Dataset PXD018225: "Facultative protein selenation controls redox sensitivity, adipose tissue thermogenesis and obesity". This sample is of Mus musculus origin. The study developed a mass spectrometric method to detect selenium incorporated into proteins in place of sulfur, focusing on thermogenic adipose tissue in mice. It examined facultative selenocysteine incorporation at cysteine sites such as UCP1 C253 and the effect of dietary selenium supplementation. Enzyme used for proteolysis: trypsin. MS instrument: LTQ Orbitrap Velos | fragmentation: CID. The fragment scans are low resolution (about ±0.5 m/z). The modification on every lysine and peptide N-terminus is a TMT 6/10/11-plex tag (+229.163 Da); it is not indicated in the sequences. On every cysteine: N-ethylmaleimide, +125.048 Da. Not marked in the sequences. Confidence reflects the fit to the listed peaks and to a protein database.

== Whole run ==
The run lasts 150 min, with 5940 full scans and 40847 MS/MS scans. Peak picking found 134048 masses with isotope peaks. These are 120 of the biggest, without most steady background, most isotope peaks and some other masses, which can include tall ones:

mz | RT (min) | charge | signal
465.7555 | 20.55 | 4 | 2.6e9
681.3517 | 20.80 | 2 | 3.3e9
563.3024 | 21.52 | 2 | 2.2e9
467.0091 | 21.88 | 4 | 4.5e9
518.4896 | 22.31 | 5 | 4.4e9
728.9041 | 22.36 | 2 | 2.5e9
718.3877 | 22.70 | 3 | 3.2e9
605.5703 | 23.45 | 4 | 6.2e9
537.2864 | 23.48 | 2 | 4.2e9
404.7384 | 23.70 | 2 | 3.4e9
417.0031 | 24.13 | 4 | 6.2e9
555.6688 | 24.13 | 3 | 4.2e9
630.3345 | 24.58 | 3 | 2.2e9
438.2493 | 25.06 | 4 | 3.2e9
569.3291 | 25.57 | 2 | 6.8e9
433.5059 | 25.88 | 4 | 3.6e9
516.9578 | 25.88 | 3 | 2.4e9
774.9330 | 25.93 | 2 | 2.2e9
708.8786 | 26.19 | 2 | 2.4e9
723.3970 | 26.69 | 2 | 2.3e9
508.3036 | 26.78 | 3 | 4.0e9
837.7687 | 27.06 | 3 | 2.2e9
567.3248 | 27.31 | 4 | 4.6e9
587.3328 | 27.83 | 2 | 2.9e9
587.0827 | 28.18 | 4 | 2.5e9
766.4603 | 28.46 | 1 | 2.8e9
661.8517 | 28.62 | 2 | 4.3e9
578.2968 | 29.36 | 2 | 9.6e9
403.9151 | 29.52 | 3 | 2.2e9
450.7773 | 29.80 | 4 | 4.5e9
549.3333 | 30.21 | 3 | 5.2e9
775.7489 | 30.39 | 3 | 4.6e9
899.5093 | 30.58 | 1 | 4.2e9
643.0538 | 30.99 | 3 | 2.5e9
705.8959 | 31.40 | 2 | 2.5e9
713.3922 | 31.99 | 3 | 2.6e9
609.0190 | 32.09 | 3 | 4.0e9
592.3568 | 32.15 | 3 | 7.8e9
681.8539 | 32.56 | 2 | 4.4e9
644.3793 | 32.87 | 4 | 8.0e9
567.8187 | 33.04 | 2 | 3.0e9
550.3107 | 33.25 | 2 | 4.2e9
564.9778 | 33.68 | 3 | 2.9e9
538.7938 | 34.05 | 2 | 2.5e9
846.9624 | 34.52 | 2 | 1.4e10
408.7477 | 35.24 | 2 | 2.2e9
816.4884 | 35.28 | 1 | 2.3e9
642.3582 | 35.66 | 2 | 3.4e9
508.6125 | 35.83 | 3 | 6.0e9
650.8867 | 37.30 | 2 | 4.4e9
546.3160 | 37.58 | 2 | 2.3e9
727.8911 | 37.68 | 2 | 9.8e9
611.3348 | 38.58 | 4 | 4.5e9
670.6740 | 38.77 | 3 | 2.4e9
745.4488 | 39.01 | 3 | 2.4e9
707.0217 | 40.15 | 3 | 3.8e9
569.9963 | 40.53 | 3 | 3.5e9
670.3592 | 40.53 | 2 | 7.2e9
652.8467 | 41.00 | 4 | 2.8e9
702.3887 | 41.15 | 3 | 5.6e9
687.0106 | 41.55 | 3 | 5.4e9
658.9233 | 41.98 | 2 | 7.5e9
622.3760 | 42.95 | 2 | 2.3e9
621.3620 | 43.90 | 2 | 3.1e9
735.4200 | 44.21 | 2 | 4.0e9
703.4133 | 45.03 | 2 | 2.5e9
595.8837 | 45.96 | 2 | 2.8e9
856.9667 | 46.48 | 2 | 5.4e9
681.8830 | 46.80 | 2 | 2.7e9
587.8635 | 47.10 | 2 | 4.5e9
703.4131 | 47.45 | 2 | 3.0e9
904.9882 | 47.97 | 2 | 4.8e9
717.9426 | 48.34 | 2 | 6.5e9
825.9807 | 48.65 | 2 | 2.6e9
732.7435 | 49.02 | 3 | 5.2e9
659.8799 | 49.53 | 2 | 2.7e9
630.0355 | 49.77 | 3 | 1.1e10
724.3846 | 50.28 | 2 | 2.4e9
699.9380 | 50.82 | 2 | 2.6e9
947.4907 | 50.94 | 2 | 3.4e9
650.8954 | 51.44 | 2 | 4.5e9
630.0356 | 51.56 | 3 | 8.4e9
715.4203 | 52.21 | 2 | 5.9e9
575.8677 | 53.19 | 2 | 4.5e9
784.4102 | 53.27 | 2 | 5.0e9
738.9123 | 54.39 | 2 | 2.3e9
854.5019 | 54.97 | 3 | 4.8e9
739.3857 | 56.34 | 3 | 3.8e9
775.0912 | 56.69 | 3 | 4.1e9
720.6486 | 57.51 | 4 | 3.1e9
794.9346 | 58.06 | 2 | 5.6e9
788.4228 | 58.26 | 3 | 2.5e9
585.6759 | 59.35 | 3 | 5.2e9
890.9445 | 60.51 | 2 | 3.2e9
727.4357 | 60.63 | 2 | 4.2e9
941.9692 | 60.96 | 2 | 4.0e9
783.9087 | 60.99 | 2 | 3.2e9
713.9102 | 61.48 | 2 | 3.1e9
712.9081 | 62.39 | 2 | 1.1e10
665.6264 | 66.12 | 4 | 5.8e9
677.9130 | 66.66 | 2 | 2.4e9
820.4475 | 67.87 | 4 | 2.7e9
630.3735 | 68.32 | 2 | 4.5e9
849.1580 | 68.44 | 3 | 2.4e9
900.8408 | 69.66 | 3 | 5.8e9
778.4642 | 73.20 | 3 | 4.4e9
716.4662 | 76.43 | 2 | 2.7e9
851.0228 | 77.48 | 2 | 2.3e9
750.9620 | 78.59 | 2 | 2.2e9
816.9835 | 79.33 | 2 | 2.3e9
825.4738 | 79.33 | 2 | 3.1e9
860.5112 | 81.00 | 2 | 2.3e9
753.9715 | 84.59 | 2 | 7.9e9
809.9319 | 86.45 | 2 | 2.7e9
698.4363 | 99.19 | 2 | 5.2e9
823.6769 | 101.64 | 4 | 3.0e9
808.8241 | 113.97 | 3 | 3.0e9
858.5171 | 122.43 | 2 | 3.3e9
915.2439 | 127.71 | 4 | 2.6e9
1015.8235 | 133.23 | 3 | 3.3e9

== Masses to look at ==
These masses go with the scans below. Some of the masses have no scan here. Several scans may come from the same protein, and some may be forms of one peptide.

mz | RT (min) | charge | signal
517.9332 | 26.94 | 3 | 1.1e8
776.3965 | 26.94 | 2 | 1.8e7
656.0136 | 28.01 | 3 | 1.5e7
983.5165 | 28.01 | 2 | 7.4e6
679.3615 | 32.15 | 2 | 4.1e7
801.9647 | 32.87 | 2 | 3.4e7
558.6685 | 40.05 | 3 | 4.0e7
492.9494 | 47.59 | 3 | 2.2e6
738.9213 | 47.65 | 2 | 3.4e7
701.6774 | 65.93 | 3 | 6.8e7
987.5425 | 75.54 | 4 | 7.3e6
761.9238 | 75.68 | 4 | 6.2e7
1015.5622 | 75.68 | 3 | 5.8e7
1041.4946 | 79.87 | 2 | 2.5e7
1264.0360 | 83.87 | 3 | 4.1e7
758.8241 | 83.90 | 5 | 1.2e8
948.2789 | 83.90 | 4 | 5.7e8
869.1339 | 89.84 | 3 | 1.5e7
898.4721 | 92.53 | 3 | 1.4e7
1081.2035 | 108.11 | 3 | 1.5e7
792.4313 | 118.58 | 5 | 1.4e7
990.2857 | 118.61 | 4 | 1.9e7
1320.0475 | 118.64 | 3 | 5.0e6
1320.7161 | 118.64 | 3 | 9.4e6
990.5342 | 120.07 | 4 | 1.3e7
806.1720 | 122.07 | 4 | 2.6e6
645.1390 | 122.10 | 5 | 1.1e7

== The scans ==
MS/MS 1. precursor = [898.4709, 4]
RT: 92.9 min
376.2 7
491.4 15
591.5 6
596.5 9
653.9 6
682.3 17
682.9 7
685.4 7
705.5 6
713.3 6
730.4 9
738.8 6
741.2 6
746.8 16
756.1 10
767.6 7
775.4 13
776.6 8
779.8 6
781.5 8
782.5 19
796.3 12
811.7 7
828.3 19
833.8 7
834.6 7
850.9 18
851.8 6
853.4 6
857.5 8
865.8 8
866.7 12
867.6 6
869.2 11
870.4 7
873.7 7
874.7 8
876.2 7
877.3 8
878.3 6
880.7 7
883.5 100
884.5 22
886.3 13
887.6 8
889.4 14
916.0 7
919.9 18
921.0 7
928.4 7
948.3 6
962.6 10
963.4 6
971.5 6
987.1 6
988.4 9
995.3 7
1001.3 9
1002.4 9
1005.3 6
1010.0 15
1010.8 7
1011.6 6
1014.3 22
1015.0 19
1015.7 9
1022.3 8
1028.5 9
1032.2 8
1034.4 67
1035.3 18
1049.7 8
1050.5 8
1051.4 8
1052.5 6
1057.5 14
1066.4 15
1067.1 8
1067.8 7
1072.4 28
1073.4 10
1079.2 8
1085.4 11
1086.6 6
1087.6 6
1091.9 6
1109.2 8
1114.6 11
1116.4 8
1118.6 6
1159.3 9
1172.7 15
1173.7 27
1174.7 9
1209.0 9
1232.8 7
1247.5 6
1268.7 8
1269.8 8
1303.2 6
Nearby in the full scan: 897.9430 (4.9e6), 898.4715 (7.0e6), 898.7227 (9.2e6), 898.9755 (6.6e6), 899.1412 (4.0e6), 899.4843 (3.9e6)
Matched peaks: 1034.4 = b24+++; 1173.7 = y6-H2O; 1014.3 = b16++; 782.5 = y10++; 682.3 = y8++; 1066.4 = y14++; 1010.0 = y13++; 491.4 = y2; 889.4 = b6; 775.4 = b5; 869.2 = y19+++; 1114.6 = b18++; 596.5 = y6++; 1209.0 = y17++; 1050.5 = b17++; 376.2 = y1; 1303.2 = y19++
Best candidate: TFPTVNPSTGEVICQVAEGN[Deamidated]KEDVDK (very likely)
Protein: Aldehyde dehydrogenase, mitochondrial (Aldh2, P47738)

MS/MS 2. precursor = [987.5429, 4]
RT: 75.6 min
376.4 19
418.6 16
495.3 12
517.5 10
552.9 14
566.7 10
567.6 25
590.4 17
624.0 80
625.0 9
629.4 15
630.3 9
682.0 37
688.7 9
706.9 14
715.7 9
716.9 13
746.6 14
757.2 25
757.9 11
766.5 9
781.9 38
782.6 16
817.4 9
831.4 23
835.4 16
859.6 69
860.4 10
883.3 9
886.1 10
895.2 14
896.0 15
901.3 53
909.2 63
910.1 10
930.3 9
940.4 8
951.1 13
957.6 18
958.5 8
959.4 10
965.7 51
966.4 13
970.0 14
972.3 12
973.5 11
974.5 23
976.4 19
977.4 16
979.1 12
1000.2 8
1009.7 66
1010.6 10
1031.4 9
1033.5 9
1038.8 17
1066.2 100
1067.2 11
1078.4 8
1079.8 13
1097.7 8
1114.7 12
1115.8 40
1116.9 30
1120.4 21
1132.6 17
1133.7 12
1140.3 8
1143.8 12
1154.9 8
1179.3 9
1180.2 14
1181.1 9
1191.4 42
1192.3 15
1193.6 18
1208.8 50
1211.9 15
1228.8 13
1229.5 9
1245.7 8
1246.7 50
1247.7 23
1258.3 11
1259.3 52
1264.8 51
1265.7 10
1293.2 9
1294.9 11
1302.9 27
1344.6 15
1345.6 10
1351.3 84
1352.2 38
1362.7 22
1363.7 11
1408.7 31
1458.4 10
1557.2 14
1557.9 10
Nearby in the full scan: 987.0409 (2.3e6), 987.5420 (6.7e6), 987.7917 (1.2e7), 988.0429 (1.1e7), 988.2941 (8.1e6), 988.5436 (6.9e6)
Relative to scan 1, this peptide measures about 356.29 Da heavier. Recurring here: scan 1's y1, y8++, y13++, y14++, y17++ and y19++. Moved by the same mass, divided by the ion's charge: that scan's b18++ to 1293.2 (b19++ here).
Matched peaks: 1066.2 = y14++; 1351.3 = y20++; 624.0 = b7++; 859.6 = b12++; 1009.7 = y13++; 909.2 = b13++; 901.3 = y20+++; 1259.3 = y18++; 965.7 = b14++; 1208.8 = y17++; 1246.7 = b7; 1191.4 = b26+++ or y6; 1115.8 = y15++; 781.9 = y10++; 682.0 = y8++; 1408.7 = y21++; 1302.9 = y19++; 1247.7 = b7 M+1; 1362.7 = y8; 376.4 = y1; 590.4 = y3; 1132.6 = b6; 835.4 = b3; 746.6 = y9++; 1557.2 = y24++ or b22++; 1180.2 = y16++; 1228.8 = b18++ or b7-H2O; 1079.8 = b15++; 1133.7 = b6 M+1; 1143.8 = b16++; 1114.7 = b6-H2O; 1363.7 = y8 M+1; 517.5 = b5++; 1033.5 = b5; 688.7 = b2; 1293.2 = b19++; 766.5 = b10++
Best candidate: KTFPTVNPSTGEVICQVAEGNKEDVDK (near certain)
Protein: Aldehyde dehydrogenase, mitochondrial (Aldh2, P47738)

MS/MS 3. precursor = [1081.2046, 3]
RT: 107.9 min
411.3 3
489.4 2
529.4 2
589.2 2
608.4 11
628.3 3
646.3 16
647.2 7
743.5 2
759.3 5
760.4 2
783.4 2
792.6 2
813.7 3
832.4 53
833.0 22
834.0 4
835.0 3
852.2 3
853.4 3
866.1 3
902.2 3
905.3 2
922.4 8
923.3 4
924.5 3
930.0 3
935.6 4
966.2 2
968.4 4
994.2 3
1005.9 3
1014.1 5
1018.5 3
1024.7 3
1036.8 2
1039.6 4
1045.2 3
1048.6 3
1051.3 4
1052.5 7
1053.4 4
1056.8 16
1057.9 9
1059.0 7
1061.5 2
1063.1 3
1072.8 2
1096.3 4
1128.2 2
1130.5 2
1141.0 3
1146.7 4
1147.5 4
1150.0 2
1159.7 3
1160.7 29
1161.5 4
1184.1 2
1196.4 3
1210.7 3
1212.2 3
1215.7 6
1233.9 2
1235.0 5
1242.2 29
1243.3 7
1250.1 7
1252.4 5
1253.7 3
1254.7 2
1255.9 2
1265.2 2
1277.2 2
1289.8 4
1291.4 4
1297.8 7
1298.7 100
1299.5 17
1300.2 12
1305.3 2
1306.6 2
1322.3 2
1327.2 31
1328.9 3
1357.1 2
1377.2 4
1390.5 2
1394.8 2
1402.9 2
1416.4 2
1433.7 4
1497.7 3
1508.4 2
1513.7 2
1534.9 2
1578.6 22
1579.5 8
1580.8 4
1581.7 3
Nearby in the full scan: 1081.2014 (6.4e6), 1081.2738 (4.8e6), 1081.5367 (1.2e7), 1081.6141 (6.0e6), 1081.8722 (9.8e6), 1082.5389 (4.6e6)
Matched peaks: 1298.7 = b18++; 832.4 = b10++ or b11-H3PO4++; 1327.2 = b19++; 1160.7 = b16++; 1242.2 = b17++; 1578.6 = y14; 646.3 = y6; 1579.5 = y14 M+1; 922.4 = y8; 647.2 = y6 M+1; 759.3 = y7; 923.3 = y8 M+1; 1051.3 = y9; 411.3 = b1; 1306.6 = b9; 589.2 = y5; 783.4 = b10-H3PO4++; 760.4 = y7 M+1
Best candidate: T[Phospho]PSLLEQEVKPSTELEYLGPDEND (likely); TPS[Phospho]LLEQEVKPSTELEYLGPDEND (long shot)
Protein: Solute carrier family 2, facilitated glucose transporter member 4 (Slc2a4, P14142)

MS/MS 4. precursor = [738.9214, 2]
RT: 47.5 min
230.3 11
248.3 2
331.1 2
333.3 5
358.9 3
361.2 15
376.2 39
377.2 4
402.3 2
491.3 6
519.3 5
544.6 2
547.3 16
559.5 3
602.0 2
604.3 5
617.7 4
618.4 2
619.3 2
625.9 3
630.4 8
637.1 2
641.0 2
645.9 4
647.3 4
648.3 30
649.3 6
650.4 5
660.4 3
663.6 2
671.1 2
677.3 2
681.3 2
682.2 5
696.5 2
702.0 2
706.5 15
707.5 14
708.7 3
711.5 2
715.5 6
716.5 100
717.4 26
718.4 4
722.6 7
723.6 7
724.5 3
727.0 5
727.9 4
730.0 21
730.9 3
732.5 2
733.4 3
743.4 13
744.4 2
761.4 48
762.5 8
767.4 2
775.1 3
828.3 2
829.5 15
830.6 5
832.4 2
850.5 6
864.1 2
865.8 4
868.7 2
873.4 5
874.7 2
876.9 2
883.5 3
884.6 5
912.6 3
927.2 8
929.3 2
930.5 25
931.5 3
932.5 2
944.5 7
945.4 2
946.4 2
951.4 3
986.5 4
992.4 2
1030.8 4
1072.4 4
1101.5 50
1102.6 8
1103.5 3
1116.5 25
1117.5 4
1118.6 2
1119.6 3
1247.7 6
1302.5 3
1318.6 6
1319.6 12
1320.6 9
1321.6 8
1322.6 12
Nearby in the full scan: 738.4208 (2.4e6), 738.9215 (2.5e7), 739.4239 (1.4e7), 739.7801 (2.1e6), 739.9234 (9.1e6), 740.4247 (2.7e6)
Matched peaks: 716.5 = y4; 1101.5 = b7; 761.4 = b4; 376.2 = y1; 648.3 = b3; 717.4 = y4 M+1; 930.5 = y6; 1116.5 = y7; 730.0 = prec-H2O++; 547.3 = b2; 829.5 = y5; 361.2 = b1; 743.4 = b4-H2O; 630.4 = b3-H2O; 762.5 = b4 M+1; 1102.6 = b7 M+1; 649.3 = b3 M+1; 491.3 = y2; 519.3 = a2; 333.3 = a1; 830.6 = y5 M+1; 1117.5 = y7 M+1; 377.2 = y1 M+1; 986.5 = b6; 931.5 = y6 M+1; 733.4 = a4; 912.6 = y6-H2O; 619.3 = y3; 744.4 = b4-H2O M+1
Best candidate: MWTLPQDK (near certain)
Protein: p21-activated protein kinase-interacting protein 1 (Pak1ip1, Q9DCE5)

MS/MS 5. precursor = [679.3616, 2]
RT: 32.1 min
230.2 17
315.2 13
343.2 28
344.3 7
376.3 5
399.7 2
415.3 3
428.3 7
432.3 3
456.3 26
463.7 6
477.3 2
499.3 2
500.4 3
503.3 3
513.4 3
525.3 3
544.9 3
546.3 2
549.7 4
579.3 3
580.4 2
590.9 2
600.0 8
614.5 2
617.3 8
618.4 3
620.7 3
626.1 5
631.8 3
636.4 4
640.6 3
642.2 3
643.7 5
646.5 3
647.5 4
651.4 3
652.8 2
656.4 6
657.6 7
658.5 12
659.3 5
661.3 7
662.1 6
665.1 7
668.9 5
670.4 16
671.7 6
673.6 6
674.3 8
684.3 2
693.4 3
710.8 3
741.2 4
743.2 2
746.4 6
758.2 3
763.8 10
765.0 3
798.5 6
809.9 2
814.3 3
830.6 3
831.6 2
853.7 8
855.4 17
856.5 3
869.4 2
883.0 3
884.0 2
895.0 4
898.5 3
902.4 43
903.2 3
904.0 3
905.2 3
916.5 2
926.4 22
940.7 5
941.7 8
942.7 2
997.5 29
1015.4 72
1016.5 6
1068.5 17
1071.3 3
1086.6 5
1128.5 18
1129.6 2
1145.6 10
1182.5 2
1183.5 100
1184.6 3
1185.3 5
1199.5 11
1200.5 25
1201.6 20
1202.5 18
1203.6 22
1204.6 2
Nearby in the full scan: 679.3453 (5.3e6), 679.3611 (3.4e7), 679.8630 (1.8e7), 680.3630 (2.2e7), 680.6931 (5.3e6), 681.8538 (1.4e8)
Matched peaks: 1183.5 = b10; 1015.4 = y10; 902.4 = y9; 997.5 = b8; 343.2 = b1; 456.3 = b2; 926.4 = b7; 1068.5 = b9; 855.4 = b6; 670.4 = prec-H2O++; 315.2 = a1; 674.3 = y8; 617.3 = y7; 428.3 = a2; 1016.5 = y10 M+1; 656.4 = a3; 798.5 = b5; 618.4 = y7 M+1; 1184.6 = b10 M+1; 503.3 = y5; 903.2 = y9 M+1; 856.5 = b6 M+1; 432.3 = y4; 898.5 = a7; 684.3 = b3
Best candidate: LLCGGGAAADR (near certain)
Protein: Aldehyde dehydrogenase, mitochondrial (Aldh2, P47738)

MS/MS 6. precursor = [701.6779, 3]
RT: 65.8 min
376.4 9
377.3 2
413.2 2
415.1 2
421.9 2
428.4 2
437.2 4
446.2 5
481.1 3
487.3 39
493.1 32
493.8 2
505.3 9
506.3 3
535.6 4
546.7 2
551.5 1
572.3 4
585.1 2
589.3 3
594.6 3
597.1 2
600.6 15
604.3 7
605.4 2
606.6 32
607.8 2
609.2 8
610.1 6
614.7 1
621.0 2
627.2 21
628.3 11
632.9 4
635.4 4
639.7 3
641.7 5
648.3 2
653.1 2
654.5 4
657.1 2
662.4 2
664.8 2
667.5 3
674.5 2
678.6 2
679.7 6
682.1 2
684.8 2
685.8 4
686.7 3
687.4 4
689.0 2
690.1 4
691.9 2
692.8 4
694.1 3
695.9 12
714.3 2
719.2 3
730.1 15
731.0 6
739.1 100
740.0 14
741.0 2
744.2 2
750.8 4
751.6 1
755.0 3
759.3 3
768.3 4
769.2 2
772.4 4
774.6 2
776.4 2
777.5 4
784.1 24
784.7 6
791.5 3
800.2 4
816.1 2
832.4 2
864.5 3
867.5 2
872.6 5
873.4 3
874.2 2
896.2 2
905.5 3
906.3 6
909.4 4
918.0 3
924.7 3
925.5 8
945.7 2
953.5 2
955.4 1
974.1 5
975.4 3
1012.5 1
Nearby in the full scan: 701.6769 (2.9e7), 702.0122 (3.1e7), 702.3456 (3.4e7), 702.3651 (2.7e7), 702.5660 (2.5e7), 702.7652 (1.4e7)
Matched peaks: none made
Best candidate: unassigned

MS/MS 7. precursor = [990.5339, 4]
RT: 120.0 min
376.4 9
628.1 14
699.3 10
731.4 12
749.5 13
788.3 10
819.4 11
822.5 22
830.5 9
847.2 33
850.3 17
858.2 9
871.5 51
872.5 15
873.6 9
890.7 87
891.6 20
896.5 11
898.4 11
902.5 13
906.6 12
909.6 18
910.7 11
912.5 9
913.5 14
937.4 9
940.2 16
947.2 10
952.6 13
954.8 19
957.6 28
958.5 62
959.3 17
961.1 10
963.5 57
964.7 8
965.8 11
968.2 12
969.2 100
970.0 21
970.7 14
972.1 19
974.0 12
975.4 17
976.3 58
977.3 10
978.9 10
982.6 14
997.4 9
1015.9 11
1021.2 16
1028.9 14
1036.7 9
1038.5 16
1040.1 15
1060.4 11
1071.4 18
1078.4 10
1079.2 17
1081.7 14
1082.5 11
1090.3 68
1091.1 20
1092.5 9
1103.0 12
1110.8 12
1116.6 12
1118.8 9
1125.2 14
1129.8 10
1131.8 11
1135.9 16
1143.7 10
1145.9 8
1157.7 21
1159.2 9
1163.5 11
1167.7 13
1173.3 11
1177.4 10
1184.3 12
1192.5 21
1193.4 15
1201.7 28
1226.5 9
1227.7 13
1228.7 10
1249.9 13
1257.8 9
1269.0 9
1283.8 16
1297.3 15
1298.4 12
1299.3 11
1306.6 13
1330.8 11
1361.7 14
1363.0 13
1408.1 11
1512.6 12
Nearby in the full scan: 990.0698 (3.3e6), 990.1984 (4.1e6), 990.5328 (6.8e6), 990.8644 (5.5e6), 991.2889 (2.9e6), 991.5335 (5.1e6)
Matched peaks: 890.7 = y12++; 1090.3 = b17++; 963.5 = y20+++; 847.2 = y11++; 1192.5 = y17++; 1157.7 = y6 or y26-H2O+++; 1071.4 = b9; 902.5 = b14++; 1330.8 = y19++; 896.5 = y3; 1078.4 = y15++
Best candidate: VAAELQ[Deamidated]AGTCYINNYNVSPVELPFGGYKK (toss-up); VAAELQAGTCYINN[Deamidated]YNVSPVELPFGGYKK (long shot); VAAELQAGTCYIN[Deamidated]NYNVSPVELPFGGYKK (long shot); VAAELQAGTCYINNYNVSPVELPFGGYKK selected as M+1 (long shot)
Protein: 4-trimethylaminobutyraldehyde dehydrogenase (Aldh9a1, Q9JLJ2), if the peptide is right

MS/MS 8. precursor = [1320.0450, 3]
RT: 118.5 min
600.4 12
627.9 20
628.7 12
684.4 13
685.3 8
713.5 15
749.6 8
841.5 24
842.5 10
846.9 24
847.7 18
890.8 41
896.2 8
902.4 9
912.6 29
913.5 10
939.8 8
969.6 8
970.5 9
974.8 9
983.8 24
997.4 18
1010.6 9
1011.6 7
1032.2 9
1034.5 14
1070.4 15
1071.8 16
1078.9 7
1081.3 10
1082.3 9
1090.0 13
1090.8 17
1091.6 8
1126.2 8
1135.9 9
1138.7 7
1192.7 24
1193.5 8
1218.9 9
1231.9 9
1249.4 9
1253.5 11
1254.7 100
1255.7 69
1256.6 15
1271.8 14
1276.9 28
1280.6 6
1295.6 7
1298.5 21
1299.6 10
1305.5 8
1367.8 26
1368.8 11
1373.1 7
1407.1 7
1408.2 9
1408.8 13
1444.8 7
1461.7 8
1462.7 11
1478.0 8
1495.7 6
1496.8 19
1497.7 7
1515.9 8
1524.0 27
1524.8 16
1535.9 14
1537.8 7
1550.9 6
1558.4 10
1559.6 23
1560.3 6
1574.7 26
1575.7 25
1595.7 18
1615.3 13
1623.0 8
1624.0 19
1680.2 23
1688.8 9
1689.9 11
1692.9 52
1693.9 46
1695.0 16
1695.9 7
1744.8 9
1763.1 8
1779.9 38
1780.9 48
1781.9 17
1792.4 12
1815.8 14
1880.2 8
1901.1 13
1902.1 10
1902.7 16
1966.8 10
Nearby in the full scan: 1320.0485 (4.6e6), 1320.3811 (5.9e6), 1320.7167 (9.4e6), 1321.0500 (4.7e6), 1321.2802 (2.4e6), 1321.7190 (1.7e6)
Matched peaks: 1254.7 = y7; 1255.7 = y7 M+1; 1692.9 = y11; 1780.9 = y12 M+1; 1693.9 = y11 M+1; 890.8 = y12++; 1779.9 = y12; 1524.0 = y22++; 1367.8 = y8; 1574.7 = b12; 1575.7 = b12 M+1; 846.9 = y11++; 841.5 = b6; 1192.7 = y17++; 1298.5 = b10; 627.9 = y7++; 1496.8 = y9; 997.4 = y21+++ or y14++; 1070.4 = b9; 1090.0 = b17++; 684.4 = y8++; 600.4 = b4; 1368.8 = y8 M+1; 1689.9 = b13 M+1; 842.5 = b6 M+1; 1299.6 = b10 M+1; 1010.6 = y5; 1688.8 = b13; 1249.4 = y18++; 1231.9 = b20++; 1744.8 = y26++; 902.4 = b14++; 969.6 = b8; 1461.7 = b11; 1444.8 = y20++; 1497.7 = y9 M+1; 1011.6 = y5 M+1; 1280.6 = b10-H2O; 1495.7 = y21++
Best candidate: VAAELQAGTCYINNYNVSPVELPFGGYKK (near certain)
Protein: 4-trimethylaminobutyraldehyde dehydrogenase (Aldh9a1, Q9JLJ2)

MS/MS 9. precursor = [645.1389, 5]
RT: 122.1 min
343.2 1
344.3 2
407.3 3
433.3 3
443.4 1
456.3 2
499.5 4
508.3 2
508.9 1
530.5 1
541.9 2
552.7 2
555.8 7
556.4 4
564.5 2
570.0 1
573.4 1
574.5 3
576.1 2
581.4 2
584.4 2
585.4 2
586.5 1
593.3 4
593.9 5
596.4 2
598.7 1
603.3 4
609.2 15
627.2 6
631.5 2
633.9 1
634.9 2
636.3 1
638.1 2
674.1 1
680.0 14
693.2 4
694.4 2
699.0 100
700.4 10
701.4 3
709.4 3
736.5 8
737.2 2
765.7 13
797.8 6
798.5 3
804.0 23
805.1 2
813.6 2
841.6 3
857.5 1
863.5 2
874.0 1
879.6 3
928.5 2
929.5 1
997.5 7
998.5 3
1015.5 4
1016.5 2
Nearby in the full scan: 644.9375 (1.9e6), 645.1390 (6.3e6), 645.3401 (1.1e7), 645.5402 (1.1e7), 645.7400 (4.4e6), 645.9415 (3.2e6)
Matched peaks: 699.0 = y15+++; 804.0 = y18+++; 609.2 = y12+++; 680.0 = y14+++; 765.7 = y17+++; 700.4 = b4; 736.5 = y16+++; 997.5 = b7-H2O; 1015.5 = b7; 998.5 = b7-H2O M+1; 585.4 = b3; 813.6 = b5; 1016.5 = b7 M+1; 586.5 = b3 M+1
Best candidate: ILEDLDSLGVLVCYMHNHNHSTK (near certain)
Protein: Acyl-coenzyme A thioesterase 9, mitochondrial (Acot9, Q9R0X4)

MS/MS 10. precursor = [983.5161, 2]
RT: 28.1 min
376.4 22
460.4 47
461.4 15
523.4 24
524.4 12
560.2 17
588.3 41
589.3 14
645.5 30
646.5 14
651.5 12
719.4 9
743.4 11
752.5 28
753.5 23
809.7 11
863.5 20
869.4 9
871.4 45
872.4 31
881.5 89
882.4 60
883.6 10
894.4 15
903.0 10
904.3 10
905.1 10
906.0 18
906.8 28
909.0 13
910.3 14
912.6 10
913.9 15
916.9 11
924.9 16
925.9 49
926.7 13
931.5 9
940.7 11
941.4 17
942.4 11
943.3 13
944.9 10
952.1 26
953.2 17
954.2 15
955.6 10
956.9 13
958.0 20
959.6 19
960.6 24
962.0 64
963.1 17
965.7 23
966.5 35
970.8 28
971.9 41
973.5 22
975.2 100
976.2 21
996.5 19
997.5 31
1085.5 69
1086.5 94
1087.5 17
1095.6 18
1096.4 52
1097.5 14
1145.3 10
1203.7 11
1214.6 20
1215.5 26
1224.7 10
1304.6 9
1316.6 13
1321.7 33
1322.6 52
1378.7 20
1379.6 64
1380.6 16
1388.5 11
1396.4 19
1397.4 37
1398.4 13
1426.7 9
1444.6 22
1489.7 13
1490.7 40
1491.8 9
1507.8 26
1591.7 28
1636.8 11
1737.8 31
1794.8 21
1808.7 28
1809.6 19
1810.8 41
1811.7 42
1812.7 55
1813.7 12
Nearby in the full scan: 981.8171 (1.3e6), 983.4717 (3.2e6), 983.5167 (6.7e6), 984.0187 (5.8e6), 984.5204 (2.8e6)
Matched peaks: 881.5 = y5; 1085.5 = b8; 882.4 = y5 M+1; 460.4 = b2; 871.4 = b6; 588.3 = b3; 1321.7 = y9; 872.4 = b6 M+1; 645.5 = b4; 752.5 = y4; 523.4 = y2; 376.4 = y1; 1378.7 = y10; 1214.6 = b9; 996.5 = y6; 1095.6 = y7; 461.4 = b2 M+1; 589.3 = b3 M+1; 646.5 = b4 M+1; 1489.7 = y11-NH3; 651.5 = y3; 1224.7 = y8; 1426.7 = b11-NH3; 1304.6 = y9-NH3
Best candidate: TEQGPQ[Deamidated]VDETQFK (near certain)
Protein: Aldehyde dehydrogenase, mitochondrial (Aldh2, P47738)

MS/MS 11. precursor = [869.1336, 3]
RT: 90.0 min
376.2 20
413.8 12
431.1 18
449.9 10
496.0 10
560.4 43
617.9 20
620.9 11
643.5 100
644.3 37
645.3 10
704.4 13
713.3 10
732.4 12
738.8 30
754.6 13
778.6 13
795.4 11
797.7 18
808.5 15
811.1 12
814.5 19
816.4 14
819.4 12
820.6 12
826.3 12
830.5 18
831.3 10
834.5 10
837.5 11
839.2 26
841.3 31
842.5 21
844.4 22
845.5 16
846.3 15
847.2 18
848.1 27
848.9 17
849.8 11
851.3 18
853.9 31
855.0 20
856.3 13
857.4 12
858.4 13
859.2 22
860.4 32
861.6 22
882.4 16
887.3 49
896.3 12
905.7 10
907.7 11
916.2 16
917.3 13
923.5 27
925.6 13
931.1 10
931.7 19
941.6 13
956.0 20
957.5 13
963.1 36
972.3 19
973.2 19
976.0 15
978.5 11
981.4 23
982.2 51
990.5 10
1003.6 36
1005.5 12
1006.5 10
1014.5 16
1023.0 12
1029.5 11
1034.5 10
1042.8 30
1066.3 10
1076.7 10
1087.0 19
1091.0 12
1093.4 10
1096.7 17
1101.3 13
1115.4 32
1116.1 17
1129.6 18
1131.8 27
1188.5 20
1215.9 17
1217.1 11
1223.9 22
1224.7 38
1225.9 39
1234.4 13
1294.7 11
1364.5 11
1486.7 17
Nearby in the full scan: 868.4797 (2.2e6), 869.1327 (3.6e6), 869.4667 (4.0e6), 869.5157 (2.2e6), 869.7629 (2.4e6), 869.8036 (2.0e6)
Matched peaks: 560.4 = y7++; 1224.7 = b9-H2O; 1003.6 = y15++; 738.8 = y10++; 847.2 = y12++; 1129.6 = b8; 1116.1 = b15++; 1096.7 = y16++; 1486.7 = b11; 882.4 = y13++; 808.5 = b12++; 732.4 = y4; 990.5 = y6; 713.3 = b4
Best candidate: LAWLEASEIEDEEEKISR (near certain)
Protein: Arf-GAP with Rho-GAP domain, ANK repeat and PH domain-containing protein 1 (Arap1, Q4LDD4)

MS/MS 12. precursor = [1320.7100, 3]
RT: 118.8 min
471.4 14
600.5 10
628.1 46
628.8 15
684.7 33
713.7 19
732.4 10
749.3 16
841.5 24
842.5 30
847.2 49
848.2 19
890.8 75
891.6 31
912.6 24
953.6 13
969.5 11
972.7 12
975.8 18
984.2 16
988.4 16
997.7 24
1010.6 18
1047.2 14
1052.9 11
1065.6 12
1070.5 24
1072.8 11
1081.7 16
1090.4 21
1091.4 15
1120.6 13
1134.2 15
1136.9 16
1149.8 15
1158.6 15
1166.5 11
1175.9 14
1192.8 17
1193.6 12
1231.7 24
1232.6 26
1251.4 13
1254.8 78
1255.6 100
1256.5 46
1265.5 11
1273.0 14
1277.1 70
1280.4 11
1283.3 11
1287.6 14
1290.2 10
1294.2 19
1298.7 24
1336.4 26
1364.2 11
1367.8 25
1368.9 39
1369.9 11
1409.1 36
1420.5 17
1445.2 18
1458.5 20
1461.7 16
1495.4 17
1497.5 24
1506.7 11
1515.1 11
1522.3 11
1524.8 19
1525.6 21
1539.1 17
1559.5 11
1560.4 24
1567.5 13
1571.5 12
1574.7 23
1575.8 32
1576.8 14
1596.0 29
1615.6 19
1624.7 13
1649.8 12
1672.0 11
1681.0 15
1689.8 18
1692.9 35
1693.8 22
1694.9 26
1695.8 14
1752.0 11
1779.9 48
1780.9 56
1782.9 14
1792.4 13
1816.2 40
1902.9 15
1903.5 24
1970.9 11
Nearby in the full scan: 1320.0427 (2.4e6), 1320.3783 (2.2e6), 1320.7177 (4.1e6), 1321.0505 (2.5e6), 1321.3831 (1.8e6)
Matched peaks: 1254.8 = y7; 890.8 = y12++; 1780.9 = y12 M+1; 847.2 = y11++; 1779.9 = y12; 628.1 = y7++; 1816.2 = y28++; 1692.9 = y11; 684.7 = y8++; 1596.0 = y10; 1367.8 = y8; 912.6 = b7; 1070.5 = b9; 1298.7 = b10; 841.5 = b6; 1574.7 = b12; 1693.8 = y11 M+1; 1010.6 = y5; 1445.2 = y20++; 1689.8 = b13; 1081.7 = b17-H2O++; 984.2 = b15++; 1461.7 = b11; 1134.2 = b18++; 471.4 = b3; 1792.4 = b28++; 953.6 = y4; 969.5 = b8; 600.5 = b4
Best candidate: VAAELQAGTCYIN[Deamidated]NYNVSPVELPFGGYKK selected as M+1 (toss-up); VAAELQAGTCYINNYN[Deamidated]VSPVELPFGGYKK selected as M+1 (long shot); VAAELQAGTCYINN[Deamidated]YNVSPVELPFGGYKK selected as M+1 (long shot)
Protein: 4-trimethylaminobutyraldehyde dehydrogenase (Aldh9a1, Q9JLJ2)

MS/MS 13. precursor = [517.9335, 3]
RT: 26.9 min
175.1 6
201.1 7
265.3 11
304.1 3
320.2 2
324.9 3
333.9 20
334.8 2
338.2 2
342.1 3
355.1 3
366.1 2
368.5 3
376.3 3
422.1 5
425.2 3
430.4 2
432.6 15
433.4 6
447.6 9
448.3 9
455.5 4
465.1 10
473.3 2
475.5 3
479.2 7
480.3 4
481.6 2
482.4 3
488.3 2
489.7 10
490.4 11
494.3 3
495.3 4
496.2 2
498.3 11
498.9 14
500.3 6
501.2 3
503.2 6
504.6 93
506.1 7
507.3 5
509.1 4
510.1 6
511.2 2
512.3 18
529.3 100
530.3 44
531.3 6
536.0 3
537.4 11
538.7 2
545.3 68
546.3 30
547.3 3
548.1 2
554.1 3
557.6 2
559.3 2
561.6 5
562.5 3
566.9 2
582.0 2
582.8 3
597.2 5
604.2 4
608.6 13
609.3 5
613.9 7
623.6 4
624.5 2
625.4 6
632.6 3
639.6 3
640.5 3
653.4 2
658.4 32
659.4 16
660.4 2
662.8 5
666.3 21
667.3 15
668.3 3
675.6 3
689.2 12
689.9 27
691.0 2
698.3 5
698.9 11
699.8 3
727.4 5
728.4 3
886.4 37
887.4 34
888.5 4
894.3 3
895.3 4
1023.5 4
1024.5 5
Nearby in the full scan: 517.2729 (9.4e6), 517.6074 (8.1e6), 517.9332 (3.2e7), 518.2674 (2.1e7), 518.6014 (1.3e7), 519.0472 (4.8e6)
Matched peaks: 529.3 = y4; 504.6 = y7++; 545.3 = b3; 530.3 = y4 M+1; 886.4 = b5; 658.4 = b4; 546.3 = b3 M+1; 666.3 = y5; 333.9 = y5++; 659.4 = b4 M+1; 689.2 = b9++; 265.3 = y4++; 447.6 = y6++; 175.1 = y1; 1023.5 = b6; 894.3 = y6; 304.1 = y2; 430.4 = b2
Best candidate: SLDICHPQER (near certain)
Protein: Acyl-coenzyme A thioesterase 9, mitochondrial (Acot9, Q9R0X4) (or a close relative)

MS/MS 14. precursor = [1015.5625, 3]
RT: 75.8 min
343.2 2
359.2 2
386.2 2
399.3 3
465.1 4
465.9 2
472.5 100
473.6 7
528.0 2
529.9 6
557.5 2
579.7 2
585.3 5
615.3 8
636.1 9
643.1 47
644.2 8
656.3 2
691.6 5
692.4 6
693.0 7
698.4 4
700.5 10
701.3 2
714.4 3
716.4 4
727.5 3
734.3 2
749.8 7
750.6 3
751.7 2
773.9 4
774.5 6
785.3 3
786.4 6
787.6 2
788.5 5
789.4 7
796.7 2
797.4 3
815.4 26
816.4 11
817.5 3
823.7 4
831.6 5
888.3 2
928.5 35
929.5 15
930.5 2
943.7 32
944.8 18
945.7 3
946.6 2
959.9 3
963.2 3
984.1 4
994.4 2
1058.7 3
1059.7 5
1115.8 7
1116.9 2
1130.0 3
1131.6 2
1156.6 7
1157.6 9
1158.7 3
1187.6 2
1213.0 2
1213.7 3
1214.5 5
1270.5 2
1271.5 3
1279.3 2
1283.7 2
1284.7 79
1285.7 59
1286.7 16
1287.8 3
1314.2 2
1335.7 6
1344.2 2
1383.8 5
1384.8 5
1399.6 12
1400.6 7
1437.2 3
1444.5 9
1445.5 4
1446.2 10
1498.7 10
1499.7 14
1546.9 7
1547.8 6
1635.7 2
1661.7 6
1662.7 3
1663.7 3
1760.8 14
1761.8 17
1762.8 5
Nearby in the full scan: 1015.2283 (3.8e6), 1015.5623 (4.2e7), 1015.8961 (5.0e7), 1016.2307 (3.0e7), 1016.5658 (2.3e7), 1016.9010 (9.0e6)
Matched peaks: 472.5 = y4++; 1284.7 = y7; 1285.7 = y7 M+1; 643.1 = y7++; 928.5 = b7; 943.7 = y4; 815.4 = b6; 944.8 = y4 M+1; 1761.8 = b14 M+1; 1760.8 = b14; 1399.6 = b11; 816.4 = b6 M+1; 700.5 = b11++; 1498.7 = b12; 636.1 = b10++; 615.3 = b4; 749.8 = b12++; 1400.6 = b11 M+1; 1115.8 = y15++; 1546.9 = y9; 1661.7 = b13; 1547.8 = y9 M+1; 1383.8 = y8; 1384.8 = y8 M+1; 716.4 = b5; 773.9 = y9++; 1662.7 = b13 M+1; 797.4 = b6-H2O; 1058.7 = y5; 1270.5 = b10; 1187.6 = y6
Best candidate: EQGATVLCGGEVYVPEDPKLK (near certain)
Protein: 4-trimethylaminobutyraldehyde dehydrogenase (Aldh9a1, Q9JLJ2)

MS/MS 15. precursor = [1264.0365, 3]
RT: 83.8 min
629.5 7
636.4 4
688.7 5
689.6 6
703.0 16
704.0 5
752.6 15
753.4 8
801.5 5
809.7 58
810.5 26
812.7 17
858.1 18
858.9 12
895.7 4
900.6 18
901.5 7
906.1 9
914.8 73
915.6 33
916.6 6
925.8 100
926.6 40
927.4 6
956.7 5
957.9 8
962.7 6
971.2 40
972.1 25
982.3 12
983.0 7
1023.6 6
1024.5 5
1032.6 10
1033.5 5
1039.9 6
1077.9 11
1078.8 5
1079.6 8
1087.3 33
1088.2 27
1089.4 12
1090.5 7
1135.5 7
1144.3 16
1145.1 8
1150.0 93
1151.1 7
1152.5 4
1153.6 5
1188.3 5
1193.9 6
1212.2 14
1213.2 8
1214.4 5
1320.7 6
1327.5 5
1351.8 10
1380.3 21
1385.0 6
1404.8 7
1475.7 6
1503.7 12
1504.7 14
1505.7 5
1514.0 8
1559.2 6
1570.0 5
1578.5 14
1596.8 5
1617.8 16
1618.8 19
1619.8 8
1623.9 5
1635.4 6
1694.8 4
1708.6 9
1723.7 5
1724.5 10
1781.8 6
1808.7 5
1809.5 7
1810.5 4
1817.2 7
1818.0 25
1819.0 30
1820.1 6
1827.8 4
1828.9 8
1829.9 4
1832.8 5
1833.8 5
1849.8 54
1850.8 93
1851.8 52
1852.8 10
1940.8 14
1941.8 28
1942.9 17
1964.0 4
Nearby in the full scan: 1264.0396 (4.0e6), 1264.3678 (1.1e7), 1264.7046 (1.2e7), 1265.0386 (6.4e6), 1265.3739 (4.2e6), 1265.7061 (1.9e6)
Matched peaks: 925.8 = y11++; 914.8 = b13++; 809.7 = b11++; 1849.8 = y11; 971.2 = b14++; 1087.3 = y14++; 1618.8 = b11 M+1; 858.1 = b12++; 812.7 = y9++; 703.0 = b9++; 1617.8 = b11; 1144.3 = y15++; 752.6 = b10++; 982.3 = y12++; 1503.7 = b10; 1032.6 = b5; 629.5 = b8++; 1404.8 = b9; 1193.9 = y16++; 1023.6 = y6; 1033.5 = b5 M+1; 1723.7 = y24++; 1623.9 = y9; 1024.5 = y6 M+1; 1152.5 = y7; 636.4 = y3
Best candidate: DSENKGPAFVNPLIPENKEEEELFK (near certain)
Protein: Acyl-coenzyme A thioesterase 9, mitochondrial (Acot9, Q9R0X4)

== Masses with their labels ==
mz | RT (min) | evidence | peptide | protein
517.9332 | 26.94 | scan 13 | SLDICHPQER | Acot9 (or a close relative)
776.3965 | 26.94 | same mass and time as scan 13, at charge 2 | SLDICHPQER | Acot9 (or a close relative)
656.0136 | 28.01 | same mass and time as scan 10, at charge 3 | TEQGPQ[Deamidated]VDETQFK | Aldh2
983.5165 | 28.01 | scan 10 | TEQGPQ[Deamidated]VDETQFK | Aldh2
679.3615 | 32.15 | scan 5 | LLCGGGAAADR | Aldh2
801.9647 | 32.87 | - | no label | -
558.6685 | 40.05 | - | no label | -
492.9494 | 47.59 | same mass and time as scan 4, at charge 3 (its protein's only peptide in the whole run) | MWTLPQDK | Pak1ip1 (rests on one peptide)
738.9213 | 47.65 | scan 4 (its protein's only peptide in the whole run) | MWTLPQDK | Pak1ip1 (rests on one peptide)
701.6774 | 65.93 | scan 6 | no label | -
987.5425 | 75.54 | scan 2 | KTFPTVNPSTGEVICQVAEGNKEDVDK | Aldh2
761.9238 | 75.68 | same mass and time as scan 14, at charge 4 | EQGATVLCGGEVYVPEDPKLK | Aldh9a1
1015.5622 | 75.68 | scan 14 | EQGATVLCGGEVYVPEDPKLK | Aldh9a1
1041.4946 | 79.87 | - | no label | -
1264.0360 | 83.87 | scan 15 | DSENKGPAFVNPLIPENKEEEELFK | Acot9
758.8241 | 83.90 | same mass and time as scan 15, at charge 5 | DSENKGPAFVNPLIPENKEEEELFK | Acot9
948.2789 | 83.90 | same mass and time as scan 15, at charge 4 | DSENKGPAFVNPLIPENKEEEELFK | Acot9
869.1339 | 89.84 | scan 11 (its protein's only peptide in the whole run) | LAWLEASEIEDEEEKISR | Arap1 (rests on one peptide)
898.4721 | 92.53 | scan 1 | TFPTVNPSTGEVICQVAEGN[Deamidated]KEDVDK | Aldh2
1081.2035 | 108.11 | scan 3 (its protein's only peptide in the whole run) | T[Phospho]PSLLEQEVKPSTELEYLGPDEND (site uncertain) | Slc2a4 (rests on one peptide)
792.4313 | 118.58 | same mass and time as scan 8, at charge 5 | VAAELQAGTCYINNYNVSPVELPFGGYKK | Aldh9a1
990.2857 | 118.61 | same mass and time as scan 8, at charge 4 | VAAELQAGTCYINNYNVSPVELPFGGYKK | Aldh9a1
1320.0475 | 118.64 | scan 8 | VAAELQAGTCYINNYNVSPVELPFGGYKK | Aldh9a1
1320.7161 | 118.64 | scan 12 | VAAELQAGTCYIN[Deamidated]NYNVSPVELPFGGYKK selected as M+1 (uncertain) | Aldh9a1
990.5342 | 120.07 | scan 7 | VAAELQ[Deamidated]AGTCYINNYNVSPVELPFGGYKK (only a guess) | Aldh9a1, if the peptide is right
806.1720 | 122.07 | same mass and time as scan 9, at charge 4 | ILEDLDSLGVLVCYMHNHNHSTK | Acot9
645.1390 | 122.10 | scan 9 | ILEDLDSLGVLVCYMHNHNHSTK | Acot9

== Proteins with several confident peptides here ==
- Scans 1, 2, 5 and 10: 4 peptides of Aldehyde dehydrogenase, mitochondrial (Aldh2, P47738). These scans cover residues 54-80, 358-370 and 386-396 of its 519 residues.
- Scans 8, 12 and 14: 2 peptides of 4-trimethylaminobutyraldehyde dehydrogenase (Aldh9a1, Q9JLJ2). These scans cover residues 348-368 and 434-462 of its 494 residues. Scan 7 may belong here too.
- Scans 9, 13 and 15: 3 peptides of Acyl-coenzyme A thioesterase 9, mitochondrial (Acot9, Q9R0X4). These scans cover residues 115-137, 207-231 and 295-304 of its 439 residues. 1 of the peptides could also come from a close relative.